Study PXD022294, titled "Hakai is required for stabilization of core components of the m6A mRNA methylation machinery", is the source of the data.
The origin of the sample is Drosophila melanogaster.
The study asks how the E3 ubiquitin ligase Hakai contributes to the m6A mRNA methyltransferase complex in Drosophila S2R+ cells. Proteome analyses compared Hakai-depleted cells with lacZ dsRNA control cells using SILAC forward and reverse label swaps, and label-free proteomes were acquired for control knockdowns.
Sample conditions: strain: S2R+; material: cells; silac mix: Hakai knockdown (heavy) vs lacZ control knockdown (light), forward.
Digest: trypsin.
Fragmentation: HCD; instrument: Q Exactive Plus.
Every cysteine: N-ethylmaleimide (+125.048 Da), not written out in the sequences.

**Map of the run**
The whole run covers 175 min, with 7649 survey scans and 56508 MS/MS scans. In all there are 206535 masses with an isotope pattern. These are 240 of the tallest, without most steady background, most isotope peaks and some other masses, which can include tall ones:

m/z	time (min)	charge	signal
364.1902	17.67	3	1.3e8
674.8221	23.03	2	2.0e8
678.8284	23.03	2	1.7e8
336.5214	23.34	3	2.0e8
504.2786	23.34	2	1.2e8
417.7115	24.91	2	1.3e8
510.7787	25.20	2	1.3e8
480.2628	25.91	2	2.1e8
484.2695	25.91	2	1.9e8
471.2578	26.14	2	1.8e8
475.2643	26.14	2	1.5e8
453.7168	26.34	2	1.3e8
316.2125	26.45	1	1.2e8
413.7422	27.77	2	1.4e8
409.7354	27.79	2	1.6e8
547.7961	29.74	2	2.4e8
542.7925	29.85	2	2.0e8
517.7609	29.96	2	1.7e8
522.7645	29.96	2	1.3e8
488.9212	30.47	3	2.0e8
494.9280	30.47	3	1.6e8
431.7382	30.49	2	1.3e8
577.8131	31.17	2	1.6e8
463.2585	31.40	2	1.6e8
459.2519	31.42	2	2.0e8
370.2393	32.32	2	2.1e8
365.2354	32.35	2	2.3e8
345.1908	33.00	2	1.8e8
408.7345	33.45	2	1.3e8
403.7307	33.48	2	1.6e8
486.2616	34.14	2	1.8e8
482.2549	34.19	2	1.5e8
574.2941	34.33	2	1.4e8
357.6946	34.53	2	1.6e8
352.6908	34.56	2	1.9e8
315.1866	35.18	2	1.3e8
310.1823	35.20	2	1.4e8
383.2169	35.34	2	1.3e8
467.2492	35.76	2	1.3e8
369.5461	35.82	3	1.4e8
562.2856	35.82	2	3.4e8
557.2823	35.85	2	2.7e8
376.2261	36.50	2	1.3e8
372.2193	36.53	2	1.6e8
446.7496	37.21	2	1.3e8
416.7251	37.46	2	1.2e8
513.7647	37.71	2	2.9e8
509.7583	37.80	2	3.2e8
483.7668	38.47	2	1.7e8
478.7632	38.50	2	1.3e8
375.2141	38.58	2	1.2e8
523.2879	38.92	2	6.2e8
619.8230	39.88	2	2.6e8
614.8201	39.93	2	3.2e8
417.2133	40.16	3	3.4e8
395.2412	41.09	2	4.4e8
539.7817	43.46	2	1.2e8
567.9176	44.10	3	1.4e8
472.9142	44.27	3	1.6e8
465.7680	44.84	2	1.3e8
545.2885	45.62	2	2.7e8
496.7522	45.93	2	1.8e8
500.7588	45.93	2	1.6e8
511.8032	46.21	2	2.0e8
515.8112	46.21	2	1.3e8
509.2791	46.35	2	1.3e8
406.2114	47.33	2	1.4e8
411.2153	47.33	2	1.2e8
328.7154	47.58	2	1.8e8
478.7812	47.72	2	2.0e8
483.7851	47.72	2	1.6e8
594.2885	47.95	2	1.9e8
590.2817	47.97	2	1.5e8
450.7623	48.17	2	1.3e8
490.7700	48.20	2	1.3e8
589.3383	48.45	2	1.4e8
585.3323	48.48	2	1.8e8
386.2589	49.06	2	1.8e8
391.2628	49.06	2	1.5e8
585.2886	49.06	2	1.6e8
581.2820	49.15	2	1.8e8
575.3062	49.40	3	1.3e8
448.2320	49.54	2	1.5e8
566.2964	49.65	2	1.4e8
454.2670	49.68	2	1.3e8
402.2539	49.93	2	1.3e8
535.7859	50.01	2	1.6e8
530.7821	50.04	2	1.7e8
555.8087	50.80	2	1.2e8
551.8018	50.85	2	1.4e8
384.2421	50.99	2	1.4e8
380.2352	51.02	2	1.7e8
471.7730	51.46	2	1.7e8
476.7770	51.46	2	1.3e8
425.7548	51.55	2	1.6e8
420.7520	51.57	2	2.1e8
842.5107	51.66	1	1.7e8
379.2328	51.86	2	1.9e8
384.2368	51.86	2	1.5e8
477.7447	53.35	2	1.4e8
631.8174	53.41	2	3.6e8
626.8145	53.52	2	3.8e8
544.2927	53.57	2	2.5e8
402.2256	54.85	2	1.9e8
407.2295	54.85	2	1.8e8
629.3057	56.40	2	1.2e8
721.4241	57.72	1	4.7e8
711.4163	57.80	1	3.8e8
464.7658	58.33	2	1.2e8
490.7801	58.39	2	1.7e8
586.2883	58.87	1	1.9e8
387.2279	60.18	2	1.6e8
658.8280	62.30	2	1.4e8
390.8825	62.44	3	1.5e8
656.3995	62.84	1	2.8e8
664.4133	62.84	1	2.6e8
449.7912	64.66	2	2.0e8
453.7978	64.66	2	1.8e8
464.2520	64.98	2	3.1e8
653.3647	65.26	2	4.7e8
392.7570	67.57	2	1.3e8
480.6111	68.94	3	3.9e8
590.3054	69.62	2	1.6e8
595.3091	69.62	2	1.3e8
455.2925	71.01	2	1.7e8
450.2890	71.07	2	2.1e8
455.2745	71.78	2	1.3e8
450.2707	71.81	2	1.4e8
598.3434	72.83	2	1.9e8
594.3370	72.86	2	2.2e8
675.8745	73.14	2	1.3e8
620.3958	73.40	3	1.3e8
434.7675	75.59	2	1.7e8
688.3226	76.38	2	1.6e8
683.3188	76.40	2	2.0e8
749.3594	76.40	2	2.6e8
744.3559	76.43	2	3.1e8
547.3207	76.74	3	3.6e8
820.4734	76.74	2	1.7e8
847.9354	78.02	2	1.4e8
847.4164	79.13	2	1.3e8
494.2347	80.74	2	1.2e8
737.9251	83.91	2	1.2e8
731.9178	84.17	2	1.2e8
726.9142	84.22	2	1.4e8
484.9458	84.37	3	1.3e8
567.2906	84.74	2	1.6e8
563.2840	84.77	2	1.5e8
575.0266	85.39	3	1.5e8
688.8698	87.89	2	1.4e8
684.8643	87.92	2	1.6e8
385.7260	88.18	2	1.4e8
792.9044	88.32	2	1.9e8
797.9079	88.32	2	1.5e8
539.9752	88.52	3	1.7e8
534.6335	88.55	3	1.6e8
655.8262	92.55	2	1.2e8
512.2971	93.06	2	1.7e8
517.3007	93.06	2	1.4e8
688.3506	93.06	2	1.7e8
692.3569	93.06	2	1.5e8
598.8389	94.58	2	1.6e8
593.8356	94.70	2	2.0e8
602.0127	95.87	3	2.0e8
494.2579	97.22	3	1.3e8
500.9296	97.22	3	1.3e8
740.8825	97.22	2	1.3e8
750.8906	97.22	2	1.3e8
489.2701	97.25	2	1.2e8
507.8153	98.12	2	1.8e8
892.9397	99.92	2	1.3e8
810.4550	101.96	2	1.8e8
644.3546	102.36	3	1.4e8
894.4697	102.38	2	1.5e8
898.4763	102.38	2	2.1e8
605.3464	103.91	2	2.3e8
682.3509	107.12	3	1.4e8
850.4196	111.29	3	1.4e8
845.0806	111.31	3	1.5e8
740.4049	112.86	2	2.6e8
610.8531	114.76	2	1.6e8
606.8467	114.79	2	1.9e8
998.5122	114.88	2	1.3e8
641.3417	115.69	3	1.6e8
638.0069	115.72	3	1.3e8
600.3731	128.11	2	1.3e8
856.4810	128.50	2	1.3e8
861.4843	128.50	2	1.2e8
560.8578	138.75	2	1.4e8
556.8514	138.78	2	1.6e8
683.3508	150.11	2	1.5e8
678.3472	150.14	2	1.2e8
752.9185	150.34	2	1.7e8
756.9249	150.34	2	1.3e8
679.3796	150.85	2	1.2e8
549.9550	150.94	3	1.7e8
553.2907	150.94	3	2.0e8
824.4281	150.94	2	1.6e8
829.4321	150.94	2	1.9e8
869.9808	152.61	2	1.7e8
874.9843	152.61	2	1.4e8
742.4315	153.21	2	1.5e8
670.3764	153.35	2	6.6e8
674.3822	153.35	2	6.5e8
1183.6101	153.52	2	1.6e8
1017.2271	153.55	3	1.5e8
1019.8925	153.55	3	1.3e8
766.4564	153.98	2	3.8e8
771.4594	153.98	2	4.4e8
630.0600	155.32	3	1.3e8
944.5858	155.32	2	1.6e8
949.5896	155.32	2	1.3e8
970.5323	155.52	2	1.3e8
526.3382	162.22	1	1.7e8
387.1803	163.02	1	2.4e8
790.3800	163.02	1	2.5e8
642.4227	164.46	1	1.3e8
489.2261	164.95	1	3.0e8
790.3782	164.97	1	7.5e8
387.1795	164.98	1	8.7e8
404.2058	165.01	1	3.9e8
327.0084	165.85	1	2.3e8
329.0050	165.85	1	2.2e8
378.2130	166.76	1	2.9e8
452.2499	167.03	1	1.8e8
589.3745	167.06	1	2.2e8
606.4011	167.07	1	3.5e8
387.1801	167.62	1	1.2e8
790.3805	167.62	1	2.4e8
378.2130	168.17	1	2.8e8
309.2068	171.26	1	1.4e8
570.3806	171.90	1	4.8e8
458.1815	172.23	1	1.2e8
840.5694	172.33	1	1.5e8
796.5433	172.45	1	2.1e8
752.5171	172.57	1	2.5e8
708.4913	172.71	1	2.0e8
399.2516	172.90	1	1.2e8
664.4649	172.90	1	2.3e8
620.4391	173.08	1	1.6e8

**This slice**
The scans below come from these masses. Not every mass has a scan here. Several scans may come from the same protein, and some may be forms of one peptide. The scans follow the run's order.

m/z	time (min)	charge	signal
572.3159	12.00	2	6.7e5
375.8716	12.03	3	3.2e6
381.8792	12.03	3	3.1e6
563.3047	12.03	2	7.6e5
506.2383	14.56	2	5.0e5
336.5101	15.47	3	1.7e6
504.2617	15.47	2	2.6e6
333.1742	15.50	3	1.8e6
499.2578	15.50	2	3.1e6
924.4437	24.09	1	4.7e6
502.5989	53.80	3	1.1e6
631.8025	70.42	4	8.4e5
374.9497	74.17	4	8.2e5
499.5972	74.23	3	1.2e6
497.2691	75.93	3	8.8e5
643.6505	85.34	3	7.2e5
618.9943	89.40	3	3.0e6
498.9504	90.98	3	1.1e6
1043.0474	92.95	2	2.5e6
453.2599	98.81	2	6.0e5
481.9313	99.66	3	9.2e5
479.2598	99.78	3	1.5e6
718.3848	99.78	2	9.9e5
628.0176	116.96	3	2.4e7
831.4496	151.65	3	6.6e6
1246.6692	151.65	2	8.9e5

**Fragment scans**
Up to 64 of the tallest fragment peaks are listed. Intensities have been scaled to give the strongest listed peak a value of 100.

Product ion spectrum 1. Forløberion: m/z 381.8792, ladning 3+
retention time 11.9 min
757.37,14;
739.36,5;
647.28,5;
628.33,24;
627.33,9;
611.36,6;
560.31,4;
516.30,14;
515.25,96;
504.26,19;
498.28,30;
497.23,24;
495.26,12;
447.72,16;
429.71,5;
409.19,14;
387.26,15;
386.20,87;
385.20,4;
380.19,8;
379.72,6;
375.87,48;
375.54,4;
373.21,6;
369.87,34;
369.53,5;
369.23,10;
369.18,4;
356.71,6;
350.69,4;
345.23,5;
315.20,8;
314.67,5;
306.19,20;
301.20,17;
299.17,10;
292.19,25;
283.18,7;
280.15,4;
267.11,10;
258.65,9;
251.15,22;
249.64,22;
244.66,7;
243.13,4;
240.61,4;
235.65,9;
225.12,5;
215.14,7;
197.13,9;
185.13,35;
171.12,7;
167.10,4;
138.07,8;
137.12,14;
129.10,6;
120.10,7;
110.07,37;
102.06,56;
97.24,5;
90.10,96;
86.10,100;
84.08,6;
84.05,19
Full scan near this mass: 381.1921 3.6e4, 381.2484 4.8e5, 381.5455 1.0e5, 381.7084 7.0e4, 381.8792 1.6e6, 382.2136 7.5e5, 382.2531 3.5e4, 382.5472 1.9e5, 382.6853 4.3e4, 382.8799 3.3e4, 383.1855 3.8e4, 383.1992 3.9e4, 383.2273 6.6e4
Peak assignments: 185.13: y1+; 299.17: y2+; 386.20: y3+; 515.25: y4+; 628.33: y5+; 314.67: y5++; 757.37: y6+; 447.72: y7++; 504.26: y8++; 387.26: b3+; 516.30: b4+; 258.65: b4++; 315.20: b5++; 379.72: b6++; 369.18: y3-NH3+; 497.23: y4-H2O+; 739.36: y6-H2O+; 495.26: y8-H2O++; 375.87: precursor-H2O+++; 215.14: internal EL-CO; 225.12: internal EL-H2O; 243.13: internal EL; 251.15: internal LH; 267.11: internal HE; 380.19: internal LHE; 84.05: immonium E-H2O; 86.10: immonium L/I; 102.06: immonium E; 110.07: immonium H
Rank 1: K[+8.0142]LHELESNR[+10.0083]
Confidence: 0.99
Protein: Widerborst, isoform H (wdb, A0A6F7R657)

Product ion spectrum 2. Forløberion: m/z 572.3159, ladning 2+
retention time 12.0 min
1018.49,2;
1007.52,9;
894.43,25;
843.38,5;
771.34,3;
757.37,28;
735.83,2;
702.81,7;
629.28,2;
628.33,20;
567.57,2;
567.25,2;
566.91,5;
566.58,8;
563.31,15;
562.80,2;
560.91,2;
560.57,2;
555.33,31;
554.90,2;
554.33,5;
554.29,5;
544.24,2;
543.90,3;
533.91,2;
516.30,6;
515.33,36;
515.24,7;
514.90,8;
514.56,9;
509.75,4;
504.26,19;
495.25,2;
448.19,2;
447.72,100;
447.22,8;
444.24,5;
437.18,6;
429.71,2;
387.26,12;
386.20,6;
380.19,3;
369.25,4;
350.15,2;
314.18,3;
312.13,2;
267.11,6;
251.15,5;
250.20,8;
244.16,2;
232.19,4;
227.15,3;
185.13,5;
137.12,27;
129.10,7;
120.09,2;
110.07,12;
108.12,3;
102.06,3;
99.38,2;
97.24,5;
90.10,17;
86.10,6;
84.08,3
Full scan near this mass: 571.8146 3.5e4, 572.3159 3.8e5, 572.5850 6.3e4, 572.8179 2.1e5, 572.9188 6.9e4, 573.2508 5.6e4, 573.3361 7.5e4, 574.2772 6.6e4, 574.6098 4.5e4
Same neutral mass as scan 1, in a different charge state and at about the same time. The peaks in common include scan 1's b4+, y1+, y3+, y4+, y5+, y6+, y7++ and y8++.
Peak assignments: 185.13: y1+; 386.20: y3+; 515.24: y4+; 628.33: y5+; 757.37: y6+; 894.43: y7+; 447.72: y7++; 1007.52: y8+; 504.26: y8++; 250.20: b2+; 387.26: b3+; 516.30: b4+; 495.25: y8-H2O++; 232.19: b2-H2O+; 369.25: b3-H2O+; 563.31: precursor-H2O++; 251.15: internal LH; 267.11: internal HE; 380.19: internal LHE; 86.10: immonium L/I; 102.06: immonium E; 110.07: immonium H
Rank 1: K[+8.0142]LHELESNR[+10.0083]
Confidence: 0.99
Protein: Widerborst, isoform H (wdb, A0A6F7R657)

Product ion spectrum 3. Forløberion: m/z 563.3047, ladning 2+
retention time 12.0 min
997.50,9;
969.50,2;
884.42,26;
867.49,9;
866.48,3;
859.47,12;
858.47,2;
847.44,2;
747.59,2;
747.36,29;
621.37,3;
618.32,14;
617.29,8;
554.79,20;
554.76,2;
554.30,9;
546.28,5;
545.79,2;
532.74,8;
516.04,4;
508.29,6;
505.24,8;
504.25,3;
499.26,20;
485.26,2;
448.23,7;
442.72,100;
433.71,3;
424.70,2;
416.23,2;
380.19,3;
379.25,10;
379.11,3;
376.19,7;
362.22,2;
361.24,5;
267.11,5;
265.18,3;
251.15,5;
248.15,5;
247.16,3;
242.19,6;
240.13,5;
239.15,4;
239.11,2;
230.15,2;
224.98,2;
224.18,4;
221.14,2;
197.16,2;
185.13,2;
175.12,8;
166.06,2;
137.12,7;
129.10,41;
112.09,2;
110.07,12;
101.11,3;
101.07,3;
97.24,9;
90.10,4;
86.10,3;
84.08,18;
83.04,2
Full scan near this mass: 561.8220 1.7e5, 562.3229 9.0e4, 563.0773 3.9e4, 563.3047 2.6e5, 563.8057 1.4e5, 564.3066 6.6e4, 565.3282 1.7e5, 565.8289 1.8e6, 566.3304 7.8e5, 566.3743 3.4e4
Peak assignments: 175.12: y1+; 376.19: y3+; 505.24: y4+; 618.32: y5+; 747.36: y6+; 884.42: y7+; 442.72: y7++; 997.50: y8+; 499.26: y8++; 242.19: b2+; 379.25: b3+; 508.29: b4+; 621.37: b5+; 433.71: y7-H2O++; 224.18: b2-H2O+; 361.24: b3-H2O+; 362.22: b3-NH3+; 101.11: a1+; 554.30: precursor-H2O++; 554.79: precursor-NH3++; 239.11: internal HE-CO; 251.15: internal LH; 267.11: internal HE; 380.19: internal LHE; 84.08: immonium K-NH3; 86.10: immonium L/I; 110.07: immonium H; 112.09: immonium R-NH3
Rank 1: KLHELESNR
Confidence: 0.99
Protein: Widerborst, isoform H (wdb, A0A6F7R657)

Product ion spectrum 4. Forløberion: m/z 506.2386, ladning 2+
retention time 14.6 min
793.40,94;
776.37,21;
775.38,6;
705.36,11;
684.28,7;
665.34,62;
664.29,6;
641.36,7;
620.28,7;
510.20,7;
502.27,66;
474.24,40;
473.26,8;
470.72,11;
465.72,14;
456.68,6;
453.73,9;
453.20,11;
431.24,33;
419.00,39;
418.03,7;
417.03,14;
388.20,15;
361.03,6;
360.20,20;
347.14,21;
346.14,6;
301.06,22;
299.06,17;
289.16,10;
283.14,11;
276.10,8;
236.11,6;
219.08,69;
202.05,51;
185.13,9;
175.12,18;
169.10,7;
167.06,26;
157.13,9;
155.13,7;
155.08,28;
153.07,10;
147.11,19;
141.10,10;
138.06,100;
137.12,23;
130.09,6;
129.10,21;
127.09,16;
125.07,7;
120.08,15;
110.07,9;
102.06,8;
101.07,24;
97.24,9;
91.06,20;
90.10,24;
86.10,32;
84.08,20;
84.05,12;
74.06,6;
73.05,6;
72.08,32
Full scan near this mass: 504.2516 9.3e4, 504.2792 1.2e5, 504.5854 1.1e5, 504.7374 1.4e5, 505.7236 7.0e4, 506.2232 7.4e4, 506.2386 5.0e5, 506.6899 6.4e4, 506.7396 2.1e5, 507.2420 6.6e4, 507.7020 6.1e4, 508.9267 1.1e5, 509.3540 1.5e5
Peak assignments: 175.12: y1+; 289.16: y2+; 360.20: y3+; 431.24: y4+; 502.27: y5+; 665.34: y6+; 793.40: y7+; 470.72: y8++; 219.08: b2+; 347.14: b3+; 510.20: b4+; 776.37: y7-NH3+; 155.08: b2-CH4SO+; 283.14: b3-CH4SO+; 474.24: precursor-CH4SO++; 84.05: immonium Q-NH3; 101.07: immonium Q
Rank 1: AM[+15.9949]QYAAANR
Confidence: 0.99
Protein: Acyl-coenzyme A oxidase (Acox57D-p, Q7K0I0)

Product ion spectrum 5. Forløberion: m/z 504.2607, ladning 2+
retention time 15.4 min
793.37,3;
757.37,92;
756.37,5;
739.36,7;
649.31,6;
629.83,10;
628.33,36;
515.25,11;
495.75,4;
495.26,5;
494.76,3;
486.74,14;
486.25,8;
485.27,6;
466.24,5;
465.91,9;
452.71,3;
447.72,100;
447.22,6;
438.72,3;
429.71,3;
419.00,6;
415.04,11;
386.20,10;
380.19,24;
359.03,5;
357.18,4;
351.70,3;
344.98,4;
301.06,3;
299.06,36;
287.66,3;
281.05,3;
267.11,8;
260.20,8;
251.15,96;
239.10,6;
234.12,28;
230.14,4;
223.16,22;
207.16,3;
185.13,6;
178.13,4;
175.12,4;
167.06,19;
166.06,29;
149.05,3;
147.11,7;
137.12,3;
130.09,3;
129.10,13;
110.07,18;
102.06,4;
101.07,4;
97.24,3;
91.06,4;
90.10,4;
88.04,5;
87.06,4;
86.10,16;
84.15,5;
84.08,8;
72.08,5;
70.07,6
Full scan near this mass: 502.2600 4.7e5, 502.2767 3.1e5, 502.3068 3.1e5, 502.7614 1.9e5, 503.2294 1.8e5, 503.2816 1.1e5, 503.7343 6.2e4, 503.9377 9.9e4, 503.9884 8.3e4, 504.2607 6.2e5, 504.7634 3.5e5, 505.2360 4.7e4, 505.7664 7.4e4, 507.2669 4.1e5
Relative to scan 1, this peptide measures about 136.11 Da lighter. Recurring here: that scan's y1+, y3+, y4+, y5+, y6+ and y7++. Shifted by that mass: scan 1's b3+ to 251.15 (b2+ here), b4+ to 380.19 (b3+ here).
Peak assignments: 185.13: y1+; 386.20: y3+; 515.25: y4+; 628.33: y5+; 757.37: y6+; 447.72: y7++; 251.15: b2+; 380.19: b3+; 739.36: y6-H2O+; 438.72: y7-H2O++; 223.16: a2+; 495.26: precursor-H2O++; 495.75: precursor-NH3++; 267.11: internal HE; 86.10: immonium L/I; 87.06: immonium N; 102.06: immonium E; 110.07: immonium H
Rank 1: LHELESNR[+10.0083]
Confidence: 0.99
Protein: Widerborst, isoform H (wdb, A0A6F7R657)

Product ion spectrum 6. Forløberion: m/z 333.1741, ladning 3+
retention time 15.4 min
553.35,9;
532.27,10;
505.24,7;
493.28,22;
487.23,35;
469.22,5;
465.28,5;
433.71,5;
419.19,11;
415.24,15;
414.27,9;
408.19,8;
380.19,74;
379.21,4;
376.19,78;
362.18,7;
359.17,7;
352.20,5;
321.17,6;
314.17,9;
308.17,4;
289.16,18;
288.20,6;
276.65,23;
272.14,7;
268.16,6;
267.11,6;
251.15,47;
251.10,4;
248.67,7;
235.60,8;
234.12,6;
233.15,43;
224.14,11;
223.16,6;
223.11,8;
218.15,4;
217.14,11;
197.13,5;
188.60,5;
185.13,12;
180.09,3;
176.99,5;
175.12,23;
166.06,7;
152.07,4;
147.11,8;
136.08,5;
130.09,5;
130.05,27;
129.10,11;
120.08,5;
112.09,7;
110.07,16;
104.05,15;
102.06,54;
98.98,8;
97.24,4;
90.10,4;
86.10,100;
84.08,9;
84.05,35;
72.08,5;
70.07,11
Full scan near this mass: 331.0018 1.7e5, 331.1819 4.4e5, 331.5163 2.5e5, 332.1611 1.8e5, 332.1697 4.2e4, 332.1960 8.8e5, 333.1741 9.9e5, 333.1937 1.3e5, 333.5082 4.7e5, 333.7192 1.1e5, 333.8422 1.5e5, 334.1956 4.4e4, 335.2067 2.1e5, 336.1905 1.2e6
Relative to scan 5, the neutral mass is about 10.01 Da lighter. Recurring here: that scan's b2+ and b3+. Shifted by that mass: scan 5's y1+ to 175.12, y3+ to 376.19, y4+ to 505.24.
Peak assignments: 175.12: y1+; 289.16: y2+; 376.19: y3+; 188.60: y3++; 505.24: y4+; 251.15: b2+; 380.19: b3+; 493.28: b4+; 272.14: y2-NH3+; 359.17: y3-NH3+; 180.09: y3-NH3++; 487.23: y4-H2O+; 433.71: y7-H2O++; 362.18: b3-H2O+; 223.16: a2+; 352.20: a3+; 465.28: a4+; 267.11: internal HE; 84.05: immonium E-H2O; 86.10: immonium L/I; 102.06: immonium E; 110.07: immonium H; 112.09: immonium R-NH3
Rank 1: LHELESNR
Confidence: 0.99
Protein: Widerborst, isoform H (wdb, A0A6F7R657)

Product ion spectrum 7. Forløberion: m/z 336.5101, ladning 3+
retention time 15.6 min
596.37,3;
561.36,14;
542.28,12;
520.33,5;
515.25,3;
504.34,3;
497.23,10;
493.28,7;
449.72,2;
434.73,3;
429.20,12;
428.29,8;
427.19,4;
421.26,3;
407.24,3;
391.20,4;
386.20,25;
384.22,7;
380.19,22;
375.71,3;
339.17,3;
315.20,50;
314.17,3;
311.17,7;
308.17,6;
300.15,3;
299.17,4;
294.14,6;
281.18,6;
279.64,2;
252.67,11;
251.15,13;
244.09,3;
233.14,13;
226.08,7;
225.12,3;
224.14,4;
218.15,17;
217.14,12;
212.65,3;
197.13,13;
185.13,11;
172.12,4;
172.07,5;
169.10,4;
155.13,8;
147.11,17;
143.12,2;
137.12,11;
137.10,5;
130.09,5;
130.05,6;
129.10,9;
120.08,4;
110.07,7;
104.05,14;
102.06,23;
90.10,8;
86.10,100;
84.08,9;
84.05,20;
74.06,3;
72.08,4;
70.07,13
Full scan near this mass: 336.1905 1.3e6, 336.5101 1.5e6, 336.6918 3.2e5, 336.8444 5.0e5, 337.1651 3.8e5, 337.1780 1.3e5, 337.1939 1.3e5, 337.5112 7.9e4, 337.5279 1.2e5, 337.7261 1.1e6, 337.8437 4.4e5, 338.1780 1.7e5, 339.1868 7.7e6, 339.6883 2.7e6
Same neutral mass as scan 5, in a different charge state and at about the same time. Shared peaks include scan 5's b2+, b3+, y1+, y3+ and y4+.
Peak assignments: 185.13: y1+; 299.17: y2+; 386.20: y3+; 515.25: y4+; 251.15: b2+; 380.19: b3+; 493.28: b4+; 497.23: y4-H2O+; 84.05: immonium E-H2O; 86.10: immonium L/I; 102.06: immonium E; 110.07: immonium H
Rank 1: LHELESNR[+10.0083]
Confidence: 0.99
Protein: Widerborst, isoform H (wdb, A0A6F7R657)

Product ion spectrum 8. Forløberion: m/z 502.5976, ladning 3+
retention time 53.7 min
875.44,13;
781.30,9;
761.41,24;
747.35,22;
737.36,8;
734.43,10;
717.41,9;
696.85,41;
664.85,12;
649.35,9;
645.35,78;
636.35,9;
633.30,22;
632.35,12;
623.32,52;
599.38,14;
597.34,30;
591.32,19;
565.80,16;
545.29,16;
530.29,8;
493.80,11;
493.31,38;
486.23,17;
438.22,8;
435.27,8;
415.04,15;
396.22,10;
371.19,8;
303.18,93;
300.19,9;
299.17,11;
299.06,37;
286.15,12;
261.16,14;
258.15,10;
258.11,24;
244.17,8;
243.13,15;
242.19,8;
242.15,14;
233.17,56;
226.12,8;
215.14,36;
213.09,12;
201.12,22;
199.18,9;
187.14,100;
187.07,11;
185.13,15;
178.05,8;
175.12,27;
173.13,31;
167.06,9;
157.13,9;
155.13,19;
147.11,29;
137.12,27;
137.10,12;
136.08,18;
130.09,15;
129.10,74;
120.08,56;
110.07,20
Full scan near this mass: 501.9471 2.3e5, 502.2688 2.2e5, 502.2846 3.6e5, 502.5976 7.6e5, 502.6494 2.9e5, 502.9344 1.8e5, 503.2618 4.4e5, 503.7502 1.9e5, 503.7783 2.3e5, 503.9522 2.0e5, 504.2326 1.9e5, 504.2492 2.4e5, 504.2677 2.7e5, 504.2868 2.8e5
Peak assignments: 147.11: y1+; 633.30: y5+; 747.35: y6+; 875.44: y7+; 438.22: y7++; 530.29: y9++; 565.80: y10++; 623.32: y11++; 696.85: y12++; 261.16: b2+; 129.10: y1-H2O+; 130.09: y1-NH3+; 258.15: y2-NH3+; 591.32: y11-CH4SO++; 664.85: y12-CH4SO++; 233.17: a2+; 258.11: internal DAA; 371.19: internal DAAL; 120.08: immonium F
Rank 1: IFDAALKNPM[+15.9949]NQK
Confidence: 0.99
Protein: Acyl-coenzyme A oxidase (Acox57D-p, Q7K0I0)

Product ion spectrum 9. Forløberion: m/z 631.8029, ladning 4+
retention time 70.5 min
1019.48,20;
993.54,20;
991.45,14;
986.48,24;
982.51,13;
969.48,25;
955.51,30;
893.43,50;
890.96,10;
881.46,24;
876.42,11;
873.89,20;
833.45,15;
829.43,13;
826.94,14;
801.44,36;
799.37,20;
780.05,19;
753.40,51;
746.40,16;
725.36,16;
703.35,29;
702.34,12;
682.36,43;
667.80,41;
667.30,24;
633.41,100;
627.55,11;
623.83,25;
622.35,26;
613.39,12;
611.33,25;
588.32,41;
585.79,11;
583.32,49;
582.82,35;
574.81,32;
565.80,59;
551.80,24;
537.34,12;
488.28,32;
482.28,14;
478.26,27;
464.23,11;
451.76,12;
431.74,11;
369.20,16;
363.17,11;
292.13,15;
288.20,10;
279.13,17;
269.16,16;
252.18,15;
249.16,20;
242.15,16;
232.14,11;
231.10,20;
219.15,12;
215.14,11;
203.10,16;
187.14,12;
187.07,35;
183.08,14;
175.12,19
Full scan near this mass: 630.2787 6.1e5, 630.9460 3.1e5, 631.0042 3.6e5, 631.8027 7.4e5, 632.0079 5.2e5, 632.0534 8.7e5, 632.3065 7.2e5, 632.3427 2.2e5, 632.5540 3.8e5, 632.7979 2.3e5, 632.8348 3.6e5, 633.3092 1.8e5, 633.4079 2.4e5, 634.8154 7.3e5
Peak assignments: 175.12: y1+; 232.14: y2+; 369.20: y3+; 482.28: y4+; 611.33: y5+; 682.36: y6+; 753.40: y7+; 881.46: y8+; 982.51: y9+; 703.35: y20+++; 780.05: y22+++; 187.07: b2+; 627.55: precursor-NH3++++
Rank 1: GETEANAANHTGIEFTQAAELHGR
Confidence: 0.90
Protein: Acyl-coenzyme A oxidase (Acox57D-p, Q7K0I0)

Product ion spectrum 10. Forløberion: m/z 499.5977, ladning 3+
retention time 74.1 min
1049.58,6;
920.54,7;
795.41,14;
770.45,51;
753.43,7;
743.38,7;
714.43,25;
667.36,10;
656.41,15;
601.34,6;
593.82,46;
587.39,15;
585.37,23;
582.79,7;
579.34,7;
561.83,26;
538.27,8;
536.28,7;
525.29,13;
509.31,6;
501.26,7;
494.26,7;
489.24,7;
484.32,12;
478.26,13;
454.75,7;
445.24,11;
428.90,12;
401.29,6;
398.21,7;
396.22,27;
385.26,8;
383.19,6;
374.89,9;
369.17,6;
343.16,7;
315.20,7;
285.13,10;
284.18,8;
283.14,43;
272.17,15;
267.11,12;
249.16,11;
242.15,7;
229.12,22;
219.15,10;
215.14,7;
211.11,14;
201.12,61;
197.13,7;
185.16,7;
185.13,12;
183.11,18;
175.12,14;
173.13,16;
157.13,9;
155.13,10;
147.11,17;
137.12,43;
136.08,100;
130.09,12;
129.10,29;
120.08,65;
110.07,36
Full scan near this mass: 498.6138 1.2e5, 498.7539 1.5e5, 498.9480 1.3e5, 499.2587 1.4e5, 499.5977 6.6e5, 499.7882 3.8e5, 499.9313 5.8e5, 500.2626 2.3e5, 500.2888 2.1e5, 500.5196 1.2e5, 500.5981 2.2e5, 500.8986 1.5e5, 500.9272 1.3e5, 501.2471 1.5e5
Peak assignments: 147.11: y1+; 538.27: y4+; 920.54: y7+; 1049.58: y8+; 525.29: y8++; 593.82: y9++; 396.22: y9+++; 667.36: y10++; 445.24: y10+++; 129.10: y1-H2O+; 130.09: y1-NH3+; 561.83: y9-CH4SO++; 283.14: a2+; 478.26: precursor-CH4SO+++; 110.07: immonium H; 120.08: immonium F; 136.08: immonium Y
Rank 1: YFHEILRPFM[+15.9949]K
Confidence: 0.99
Protein: Acyl-coenzyme A oxidase (Acox57D-p, Q7K0I0)

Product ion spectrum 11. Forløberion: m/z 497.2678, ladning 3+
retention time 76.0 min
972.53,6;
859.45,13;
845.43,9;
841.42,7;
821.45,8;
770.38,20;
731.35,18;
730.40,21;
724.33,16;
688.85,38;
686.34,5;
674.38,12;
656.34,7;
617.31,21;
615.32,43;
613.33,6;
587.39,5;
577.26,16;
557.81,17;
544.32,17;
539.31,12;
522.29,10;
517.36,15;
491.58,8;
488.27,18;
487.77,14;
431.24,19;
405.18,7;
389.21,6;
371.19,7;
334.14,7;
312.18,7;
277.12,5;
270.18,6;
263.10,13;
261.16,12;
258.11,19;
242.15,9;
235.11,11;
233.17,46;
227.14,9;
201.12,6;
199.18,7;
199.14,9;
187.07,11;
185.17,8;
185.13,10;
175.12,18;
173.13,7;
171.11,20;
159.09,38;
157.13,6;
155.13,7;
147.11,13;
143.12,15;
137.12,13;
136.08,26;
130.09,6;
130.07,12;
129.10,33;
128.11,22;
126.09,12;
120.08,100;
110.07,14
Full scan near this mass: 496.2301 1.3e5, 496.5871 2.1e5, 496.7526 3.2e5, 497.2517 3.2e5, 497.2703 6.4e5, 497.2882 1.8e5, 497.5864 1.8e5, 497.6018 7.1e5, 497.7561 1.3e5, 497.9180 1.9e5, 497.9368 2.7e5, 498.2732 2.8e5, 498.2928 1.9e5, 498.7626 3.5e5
Relative to scan 8, this peptide measures about 15.99 Da lighter. Shared peaks include that scan's b2+ and y1+. Moved by the same mass, divided by the ion's charge: scan 8's y5+ to 617.31, y6+ to 731.35, y7+ to 859.45, y9++ to 522.29, y10++ to 557.81.
Peak assignments: 147.11: y1+; 389.21: y3+; 617.31: y5+; 731.35: y6+; 859.45: y7+; 972.53: y8+; 522.29: y9++; 557.81: y10++; 615.32: y11++; 688.85: y12++; 261.16: b2+; 129.10: y1-H2O+; 130.09: y1-NH3+; 233.17: a2+; 258.11: internal DAA; 334.14: internal FDA; 405.18: internal FDAA; 120.08: immonium F
Rank 1: IFDAALKNPMNQK
Confidence: 0.99
Protein: Acyl-coenzyme A oxidase (Acox57D-p, Q7K0I0)

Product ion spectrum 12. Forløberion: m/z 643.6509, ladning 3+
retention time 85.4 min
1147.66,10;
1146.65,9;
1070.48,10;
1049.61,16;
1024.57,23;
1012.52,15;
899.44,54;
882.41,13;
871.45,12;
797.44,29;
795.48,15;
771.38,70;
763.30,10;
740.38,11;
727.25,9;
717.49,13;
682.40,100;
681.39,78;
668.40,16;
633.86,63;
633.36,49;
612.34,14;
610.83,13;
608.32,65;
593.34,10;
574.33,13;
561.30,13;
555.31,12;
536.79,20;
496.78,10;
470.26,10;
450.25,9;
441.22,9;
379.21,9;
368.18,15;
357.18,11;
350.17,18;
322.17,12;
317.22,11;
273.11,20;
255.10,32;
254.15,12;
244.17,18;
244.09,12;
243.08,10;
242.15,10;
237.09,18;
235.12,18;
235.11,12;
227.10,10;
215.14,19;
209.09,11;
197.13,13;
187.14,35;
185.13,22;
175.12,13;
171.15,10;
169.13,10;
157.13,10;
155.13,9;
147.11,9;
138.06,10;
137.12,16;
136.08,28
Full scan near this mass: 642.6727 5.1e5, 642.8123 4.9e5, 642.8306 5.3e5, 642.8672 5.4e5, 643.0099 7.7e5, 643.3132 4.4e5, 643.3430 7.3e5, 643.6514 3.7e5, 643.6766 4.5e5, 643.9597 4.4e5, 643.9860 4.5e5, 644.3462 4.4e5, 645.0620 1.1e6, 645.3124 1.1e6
Peak assignments: 147.11: y1+; 317.22: y3+; 496.78: y10++; 727.25: b6+; 593.34: y12-NH3++
Rank 1: DEDTHEPLPGVHIGDIGK
Confidence: 0.60
Protein: Acyl-coenzyme A oxidase (Acox57D-p, Q7K0I0), if the peptide is right

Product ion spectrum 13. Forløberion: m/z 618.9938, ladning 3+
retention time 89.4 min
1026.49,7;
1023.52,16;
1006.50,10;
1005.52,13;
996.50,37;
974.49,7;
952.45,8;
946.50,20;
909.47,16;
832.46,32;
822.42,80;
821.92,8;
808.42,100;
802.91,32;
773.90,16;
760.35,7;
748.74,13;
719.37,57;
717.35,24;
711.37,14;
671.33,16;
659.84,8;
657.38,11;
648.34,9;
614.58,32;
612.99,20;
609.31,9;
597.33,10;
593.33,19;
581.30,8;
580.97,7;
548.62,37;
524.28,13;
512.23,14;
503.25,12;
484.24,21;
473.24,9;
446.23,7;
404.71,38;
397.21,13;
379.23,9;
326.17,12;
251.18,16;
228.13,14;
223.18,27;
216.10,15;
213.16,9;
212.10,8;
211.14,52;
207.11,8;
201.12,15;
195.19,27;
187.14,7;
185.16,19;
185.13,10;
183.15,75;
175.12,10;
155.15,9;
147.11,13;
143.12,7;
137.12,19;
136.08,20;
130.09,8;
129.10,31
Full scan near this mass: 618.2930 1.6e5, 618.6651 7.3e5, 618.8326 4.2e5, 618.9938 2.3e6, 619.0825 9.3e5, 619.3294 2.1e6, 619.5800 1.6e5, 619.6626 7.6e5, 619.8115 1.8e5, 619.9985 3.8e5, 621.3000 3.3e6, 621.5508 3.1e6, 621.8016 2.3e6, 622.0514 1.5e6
Peak assignments: 147.11: y1+; 397.21: y3+; 484.24: y4+; 597.33: y5+; 711.37: y6+; 808.42: y7+; 404.71: y7++; 909.47: y8+; 1023.52: y9+; 473.24: b4+; 719.37: b6+; 832.46: b7+; 946.50: b8+; 524.28: b9++; 129.10: y1-H2O+; 130.09: y1-NH3+; 446.23: y8-H2O++; 503.25: y9-H2O++; 612.99: precursor-H2O+++; 136.08: immonium Y
Rank 1: KTDQFVLNTPNISSYK
Confidence: 0.99
Protein: Acyl-coenzyme A oxidase (Acox57D-p, Q7K0I0)

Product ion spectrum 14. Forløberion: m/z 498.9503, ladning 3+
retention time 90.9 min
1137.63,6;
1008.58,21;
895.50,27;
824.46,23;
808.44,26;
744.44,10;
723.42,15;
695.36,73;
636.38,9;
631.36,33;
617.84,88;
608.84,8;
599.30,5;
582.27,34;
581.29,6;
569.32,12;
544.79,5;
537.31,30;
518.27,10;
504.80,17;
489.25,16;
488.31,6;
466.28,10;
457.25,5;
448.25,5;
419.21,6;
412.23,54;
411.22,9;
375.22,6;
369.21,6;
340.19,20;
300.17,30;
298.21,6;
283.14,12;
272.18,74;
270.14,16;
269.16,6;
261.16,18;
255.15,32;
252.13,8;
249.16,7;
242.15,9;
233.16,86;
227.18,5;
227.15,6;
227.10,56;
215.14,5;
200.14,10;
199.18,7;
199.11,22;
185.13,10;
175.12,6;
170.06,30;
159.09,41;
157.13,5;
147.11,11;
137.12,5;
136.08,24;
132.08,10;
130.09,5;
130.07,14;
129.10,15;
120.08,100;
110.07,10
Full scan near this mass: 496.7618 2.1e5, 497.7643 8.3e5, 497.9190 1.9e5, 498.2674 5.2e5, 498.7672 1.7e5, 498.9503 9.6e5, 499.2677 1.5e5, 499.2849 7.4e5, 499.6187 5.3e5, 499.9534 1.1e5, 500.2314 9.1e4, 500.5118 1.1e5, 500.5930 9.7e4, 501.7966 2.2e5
Peak assignments: 147.11: y1+; 466.28: y3+; 537.31: y4+; 269.16: y4++; 636.38: y5+; 723.42: y6+; 824.46: y7+; 895.50: y8+; 448.25: y8++; 1008.58: y9+; 504.80: y9++; 1137.63: y10+; 569.32: y10++; 617.84: y11++; 412.23: y11+++; 261.16: b2+; 129.10: y1-H2O+; 130.09: y1-NH3+; 608.84: y11-H2O++; 233.16: a2+; 340.19: internal PEI; 411.22: internal PEIA; 599.30: internal PEIATS; 120.08: immonium F; 136.08: immonium Y
Rank 1: LFPEIATSVAYRK
Confidence: 0.99
Protein: Acyl-coenzyme A oxidase (Acox57D-p, Q7K0I0)
Probably mixed in: WLIYM[+15.9949]PR [z=2] - 175.12: y1+; 300.17: b2+; 419.21: y3+; 582.27: y4+; 695.36: y5+; 808.44: y6+

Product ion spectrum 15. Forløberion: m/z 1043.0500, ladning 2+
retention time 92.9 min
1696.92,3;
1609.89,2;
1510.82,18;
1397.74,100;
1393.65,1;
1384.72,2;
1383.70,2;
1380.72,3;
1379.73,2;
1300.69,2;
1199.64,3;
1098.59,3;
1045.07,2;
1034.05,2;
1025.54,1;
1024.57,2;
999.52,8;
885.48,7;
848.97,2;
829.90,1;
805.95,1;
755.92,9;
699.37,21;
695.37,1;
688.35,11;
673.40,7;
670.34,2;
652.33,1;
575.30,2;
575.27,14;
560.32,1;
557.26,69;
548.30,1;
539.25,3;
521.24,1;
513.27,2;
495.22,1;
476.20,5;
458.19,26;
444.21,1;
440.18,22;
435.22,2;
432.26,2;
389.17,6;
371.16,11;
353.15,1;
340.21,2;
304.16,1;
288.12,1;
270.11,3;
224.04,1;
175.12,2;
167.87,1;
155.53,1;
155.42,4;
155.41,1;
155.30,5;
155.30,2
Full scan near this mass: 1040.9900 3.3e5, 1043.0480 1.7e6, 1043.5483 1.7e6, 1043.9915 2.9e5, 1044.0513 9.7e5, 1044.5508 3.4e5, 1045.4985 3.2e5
Peak assignments: 175.12: y1+; 304.16: y2+; 432.26: y3+; 560.32: y4+; 673.40: y5+; 885.48: y7+; 999.52: y8+; 1098.59: y9+; 1199.64: y10+; 1300.69: y11+; 1397.74: y12+; 699.37: y12++; 1510.82: y13+; 755.92: y13++; 1609.89: y14+; 1696.92: y15+; 848.97: y15++; 288.12: b3+; 389.17: b4+; 476.20: b5+; 575.27: b6+; 688.35: b7+; 1379.73: y12-H2O+; 1380.72: y12-NH3+; 270.11: b3-H2O+; 371.16: b4-H2O+; 458.19: b5-H2O+; 557.26: b6-H2O+; 670.34: b7-H2O+; 1034.05: precursor-H2O++; 513.27: internal PTTVN
Rank 1: [+42.0106]-ASSTSVIPTTVNPDLQKER
Confidence: 0.99
Protein: Acyl-coenzyme A oxidase (Acox57D-p, Q7K0I0)

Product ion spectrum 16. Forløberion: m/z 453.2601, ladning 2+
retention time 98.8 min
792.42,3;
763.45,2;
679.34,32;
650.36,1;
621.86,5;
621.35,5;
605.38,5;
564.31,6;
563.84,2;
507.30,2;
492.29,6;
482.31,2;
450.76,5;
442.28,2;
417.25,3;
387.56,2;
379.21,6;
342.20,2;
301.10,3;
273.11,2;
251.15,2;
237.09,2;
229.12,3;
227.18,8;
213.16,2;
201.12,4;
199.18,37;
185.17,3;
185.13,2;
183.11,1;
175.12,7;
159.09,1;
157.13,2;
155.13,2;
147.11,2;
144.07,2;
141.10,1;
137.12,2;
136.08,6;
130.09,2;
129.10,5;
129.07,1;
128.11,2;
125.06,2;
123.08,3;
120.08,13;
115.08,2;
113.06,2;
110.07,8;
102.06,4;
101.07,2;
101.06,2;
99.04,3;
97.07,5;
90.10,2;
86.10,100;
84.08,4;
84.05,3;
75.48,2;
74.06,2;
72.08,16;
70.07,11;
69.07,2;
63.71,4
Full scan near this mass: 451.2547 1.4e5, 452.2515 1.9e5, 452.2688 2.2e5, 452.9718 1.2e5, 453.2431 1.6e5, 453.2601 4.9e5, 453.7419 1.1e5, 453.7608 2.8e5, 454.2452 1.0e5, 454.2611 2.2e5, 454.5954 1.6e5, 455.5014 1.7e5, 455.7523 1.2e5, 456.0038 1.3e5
Peak assignments: no ion series assigned
Rank 1: no confident match

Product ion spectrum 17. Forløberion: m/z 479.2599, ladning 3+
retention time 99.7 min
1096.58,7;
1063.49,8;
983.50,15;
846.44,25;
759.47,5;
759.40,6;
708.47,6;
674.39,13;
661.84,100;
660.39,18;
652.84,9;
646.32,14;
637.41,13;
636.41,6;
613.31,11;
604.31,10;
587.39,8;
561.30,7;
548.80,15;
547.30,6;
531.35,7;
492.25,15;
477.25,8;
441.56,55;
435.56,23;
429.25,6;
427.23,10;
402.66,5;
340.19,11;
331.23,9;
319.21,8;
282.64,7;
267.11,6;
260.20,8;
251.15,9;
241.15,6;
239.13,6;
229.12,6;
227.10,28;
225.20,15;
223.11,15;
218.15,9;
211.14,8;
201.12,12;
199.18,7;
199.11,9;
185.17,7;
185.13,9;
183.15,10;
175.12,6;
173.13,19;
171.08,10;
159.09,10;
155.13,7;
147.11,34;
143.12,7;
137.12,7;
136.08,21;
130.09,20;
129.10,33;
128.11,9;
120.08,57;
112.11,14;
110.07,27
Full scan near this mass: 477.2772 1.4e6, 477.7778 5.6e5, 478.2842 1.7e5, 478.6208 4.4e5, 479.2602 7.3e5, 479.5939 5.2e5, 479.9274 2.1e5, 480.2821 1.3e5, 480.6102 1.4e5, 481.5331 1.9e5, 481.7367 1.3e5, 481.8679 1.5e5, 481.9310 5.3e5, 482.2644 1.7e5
Peak assignments: 147.11: y1+; 260.20: y2+; 331.23: y3+; 646.32: y5+; 759.40: y6+; 846.44: y7+; 983.50: y8+; 492.25: y8++; 1096.58: y9+; 548.80: y9++; 613.31: y10++; 661.84: y11++; 441.56: y11+++; 211.14: b2+; 340.19: b3+; 129.10: y1-H2O+; 130.09: y1-NH3+; 604.31: y10-H2O++; 652.84: y11-H2O++; 183.15: a2+; 477.25: internal PELH; 110.07: immonium H
Rank 1: LPELHSLSCALK
Confidence: 0.99
Protein: Acyl-coenzyme A oxidase (Acox57D-p, Q7K0I0)
Probably mixed in: FKDVALVETVIAK [z=3] - 218.15: y2+; 531.35: y5+; 561.30: b5+; 660.39: y6+; 674.39: b6+; 759.47: y7+

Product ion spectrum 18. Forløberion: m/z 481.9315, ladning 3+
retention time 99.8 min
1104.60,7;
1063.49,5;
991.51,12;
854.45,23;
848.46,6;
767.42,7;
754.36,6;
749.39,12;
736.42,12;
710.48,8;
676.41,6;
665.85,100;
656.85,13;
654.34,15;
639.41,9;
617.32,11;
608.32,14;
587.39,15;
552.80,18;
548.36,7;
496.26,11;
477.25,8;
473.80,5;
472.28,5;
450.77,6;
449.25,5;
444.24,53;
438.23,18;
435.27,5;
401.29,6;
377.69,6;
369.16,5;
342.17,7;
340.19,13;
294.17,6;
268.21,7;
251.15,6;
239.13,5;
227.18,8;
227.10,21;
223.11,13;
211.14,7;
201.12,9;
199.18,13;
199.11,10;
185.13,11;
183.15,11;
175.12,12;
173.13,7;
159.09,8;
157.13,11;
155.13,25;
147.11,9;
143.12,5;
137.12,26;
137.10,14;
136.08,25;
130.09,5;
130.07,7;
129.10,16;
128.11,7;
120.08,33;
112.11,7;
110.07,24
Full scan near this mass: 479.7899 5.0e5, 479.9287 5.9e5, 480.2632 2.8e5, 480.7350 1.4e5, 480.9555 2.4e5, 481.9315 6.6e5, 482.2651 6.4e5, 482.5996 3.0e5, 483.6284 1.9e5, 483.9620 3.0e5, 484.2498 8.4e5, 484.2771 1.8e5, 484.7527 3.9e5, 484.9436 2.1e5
Relative to scan 17, the neutral mass is about 8.01 Da heavier. Recurring here: that scan's b2+ and b3+. Shifted by that mass: that scan's y1+ to 155.13, y2+ to 268.21, y5+ to 654.34, y6+ to 767.42, y7+ to 854.45.
Peak assignments: 155.13: y1+; 268.21: y2+; 654.34: y5+; 767.42: y6+; 854.45: y7+; 991.51: y8+; 496.26: y8++; 1104.60: y9+; 552.80: y9++; 617.32: y10++; 665.85: y11++; 444.24: y11+++; 211.14: b2+; 340.19: b3+; 137.12: y1-H2O+; 608.32: y10-H2O++; 656.85: y11-H2O++; 183.15: a2+; 477.25: internal PELH; 110.07: immonium H
Rank 1: LPELHSLSCALK[+8.0142]
Confidence: 0.99
Protein: Acyl-coenzyme A oxidase (Acox57D-p, Q7K0I0)

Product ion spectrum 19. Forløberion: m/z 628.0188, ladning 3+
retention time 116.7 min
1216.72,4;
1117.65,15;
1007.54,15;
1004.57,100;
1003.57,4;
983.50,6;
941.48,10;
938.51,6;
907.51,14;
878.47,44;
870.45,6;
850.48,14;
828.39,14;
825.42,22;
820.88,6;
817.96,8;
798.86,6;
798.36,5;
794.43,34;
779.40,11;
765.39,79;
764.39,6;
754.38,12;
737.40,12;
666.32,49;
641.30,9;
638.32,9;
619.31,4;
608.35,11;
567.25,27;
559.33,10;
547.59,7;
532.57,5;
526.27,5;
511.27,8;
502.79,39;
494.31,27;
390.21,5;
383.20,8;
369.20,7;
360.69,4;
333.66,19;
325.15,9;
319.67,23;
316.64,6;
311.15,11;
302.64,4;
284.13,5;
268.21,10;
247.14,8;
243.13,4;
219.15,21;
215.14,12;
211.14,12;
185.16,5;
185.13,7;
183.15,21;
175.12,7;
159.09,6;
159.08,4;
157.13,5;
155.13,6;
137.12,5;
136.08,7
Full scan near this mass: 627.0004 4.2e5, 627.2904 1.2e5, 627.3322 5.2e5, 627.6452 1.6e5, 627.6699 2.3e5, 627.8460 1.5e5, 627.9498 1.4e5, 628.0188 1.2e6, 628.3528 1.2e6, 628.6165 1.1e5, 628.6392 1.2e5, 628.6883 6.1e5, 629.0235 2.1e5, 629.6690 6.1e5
Peak assignments: no ion series assigned
Rank 1: unknown

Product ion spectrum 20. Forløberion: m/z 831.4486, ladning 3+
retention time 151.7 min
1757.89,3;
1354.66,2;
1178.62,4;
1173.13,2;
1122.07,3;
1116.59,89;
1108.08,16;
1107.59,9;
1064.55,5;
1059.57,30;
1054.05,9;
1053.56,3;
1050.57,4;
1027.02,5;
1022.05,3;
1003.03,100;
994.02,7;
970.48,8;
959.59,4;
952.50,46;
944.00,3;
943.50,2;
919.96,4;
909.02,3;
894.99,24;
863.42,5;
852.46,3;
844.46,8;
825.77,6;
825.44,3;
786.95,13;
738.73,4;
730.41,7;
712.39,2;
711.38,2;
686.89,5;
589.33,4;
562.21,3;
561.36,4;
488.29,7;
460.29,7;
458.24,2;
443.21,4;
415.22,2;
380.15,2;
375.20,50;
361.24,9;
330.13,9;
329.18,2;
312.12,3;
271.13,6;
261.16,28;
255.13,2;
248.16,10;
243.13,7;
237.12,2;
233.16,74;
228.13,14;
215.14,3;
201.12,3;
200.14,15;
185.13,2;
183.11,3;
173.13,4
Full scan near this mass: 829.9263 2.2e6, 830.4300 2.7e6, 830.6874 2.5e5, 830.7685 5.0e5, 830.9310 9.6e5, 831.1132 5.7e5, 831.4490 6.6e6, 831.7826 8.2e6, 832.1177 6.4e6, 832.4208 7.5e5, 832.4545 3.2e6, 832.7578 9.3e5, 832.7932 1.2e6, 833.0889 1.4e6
Peak assignments: 248.16: y2+; 361.24: y3+; 561.36: y5+; 959.59: y8+; 686.89: y12++; 730.41: y13++; 786.95: y14++; 844.46: y15++; 894.99: y16++; 952.50: y17++; 1003.03: y18++; 1059.57: y19++; 1116.59: y20++; 1173.13: y21++; 261.16: b2+; 375.20: b3+; 488.29: b4+; 589.33: b5+; 943.50: y17-H2O++; 944.00: y17-NH3++; 994.02: y18-H2O++; 1050.57: y19-H2O++; 1107.59: y20-H2O++; 1108.08: y20-NH3++; 233.16: a2+; 460.29: a4+; 825.44: precursor-H2O+++; 825.77: precursor-NH3+++; 173.13: internal LS-CO; 183.11: internal LS-H2O; 200.14: internal IN-CO; 201.12: internal LS; 215.14: internal LT; 228.13: internal IN; 243.13: internal LE; 329.18: internal NLT
Rank 1: FINLTDTDLSGLQDRLETVLTK
Confidence: 0.99
Protein: Acyl-coenzyme A oxidase (Acox57D-p, Q7K0I0)

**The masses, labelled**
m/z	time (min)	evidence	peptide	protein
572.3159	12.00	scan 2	K[+8.0142]LHELESNR[+10.0083]	wdb
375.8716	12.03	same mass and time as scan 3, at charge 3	KLHELESNR	wdb
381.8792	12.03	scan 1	K[+8.0142]LHELESNR[+10.0083]	wdb
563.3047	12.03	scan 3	KLHELESNR	wdb
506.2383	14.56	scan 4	AM[+15.9949]QYAAANR	Acox57D-p
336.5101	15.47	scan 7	LHELESNR[+10.0083]	wdb
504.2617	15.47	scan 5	LHELESNR[+10.0083]	wdb
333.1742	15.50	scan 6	LHELESNR	wdb
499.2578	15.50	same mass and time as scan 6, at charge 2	LHELESNR	wdb
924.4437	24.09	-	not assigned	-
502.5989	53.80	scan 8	IFDAALKNPM[+15.9949]NQK	Acox57D-p
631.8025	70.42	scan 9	GETEANAANHTGIEFTQAAELHGR	Acox57D-p
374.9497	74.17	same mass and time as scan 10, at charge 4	YFHEILRPFM[+15.9949]K	Acox57D-p
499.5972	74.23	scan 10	YFHEILRPFM[+15.9949]K	Acox57D-p
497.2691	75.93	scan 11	IFDAALKNPMNQK	Acox57D-p
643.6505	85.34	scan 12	DEDTHEPLPGVHIGDIGK (uncertain)	Acox57D-p, if the peptide is right
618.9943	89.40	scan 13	KTDQFVLNTPNISSYK	Acox57D-p
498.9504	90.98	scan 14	LFPEIATSVAYRK	Acox57D-p
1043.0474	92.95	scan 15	[+42.0106]-ASSTSVIPTTVNPDLQKER	Acox57D-p
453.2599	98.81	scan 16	not assigned	-
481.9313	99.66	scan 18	LPELHSLSCALK[+8.0142]	Acox57D-p
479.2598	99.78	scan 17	LPELHSLSCALK	Acox57D-p
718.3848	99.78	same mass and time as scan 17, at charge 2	LPELHSLSCALK	Acox57D-p
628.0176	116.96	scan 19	not assigned	-
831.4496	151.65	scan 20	FINLTDTDLSGLQDRLETVLTK	Acox57D-p
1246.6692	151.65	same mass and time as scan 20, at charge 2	FINLTDTDLSGLQDRLETVLTK	Acox57D-p

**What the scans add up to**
- Scans 1, 2, 3, 5, 6 and 7: 2 peptides of Widerborst, isoform H (wdb, A0A6F7R657). These scans cover residues 629-637 of its 709 residues.
- Scans 4, 8, 9, 10, 11, 13, 14, 15, 17, 18 and 20: 9 peptides of Acyl-coenzyme A oxidase (Acox57D-p, Q7K0I0). These scans cover residues 2-20, 179-194, 351-363, 387-398, 497-505, 520-543, 592-613, 647-659 and 664-674 of its 677 residues. Scan 12 may belong here too.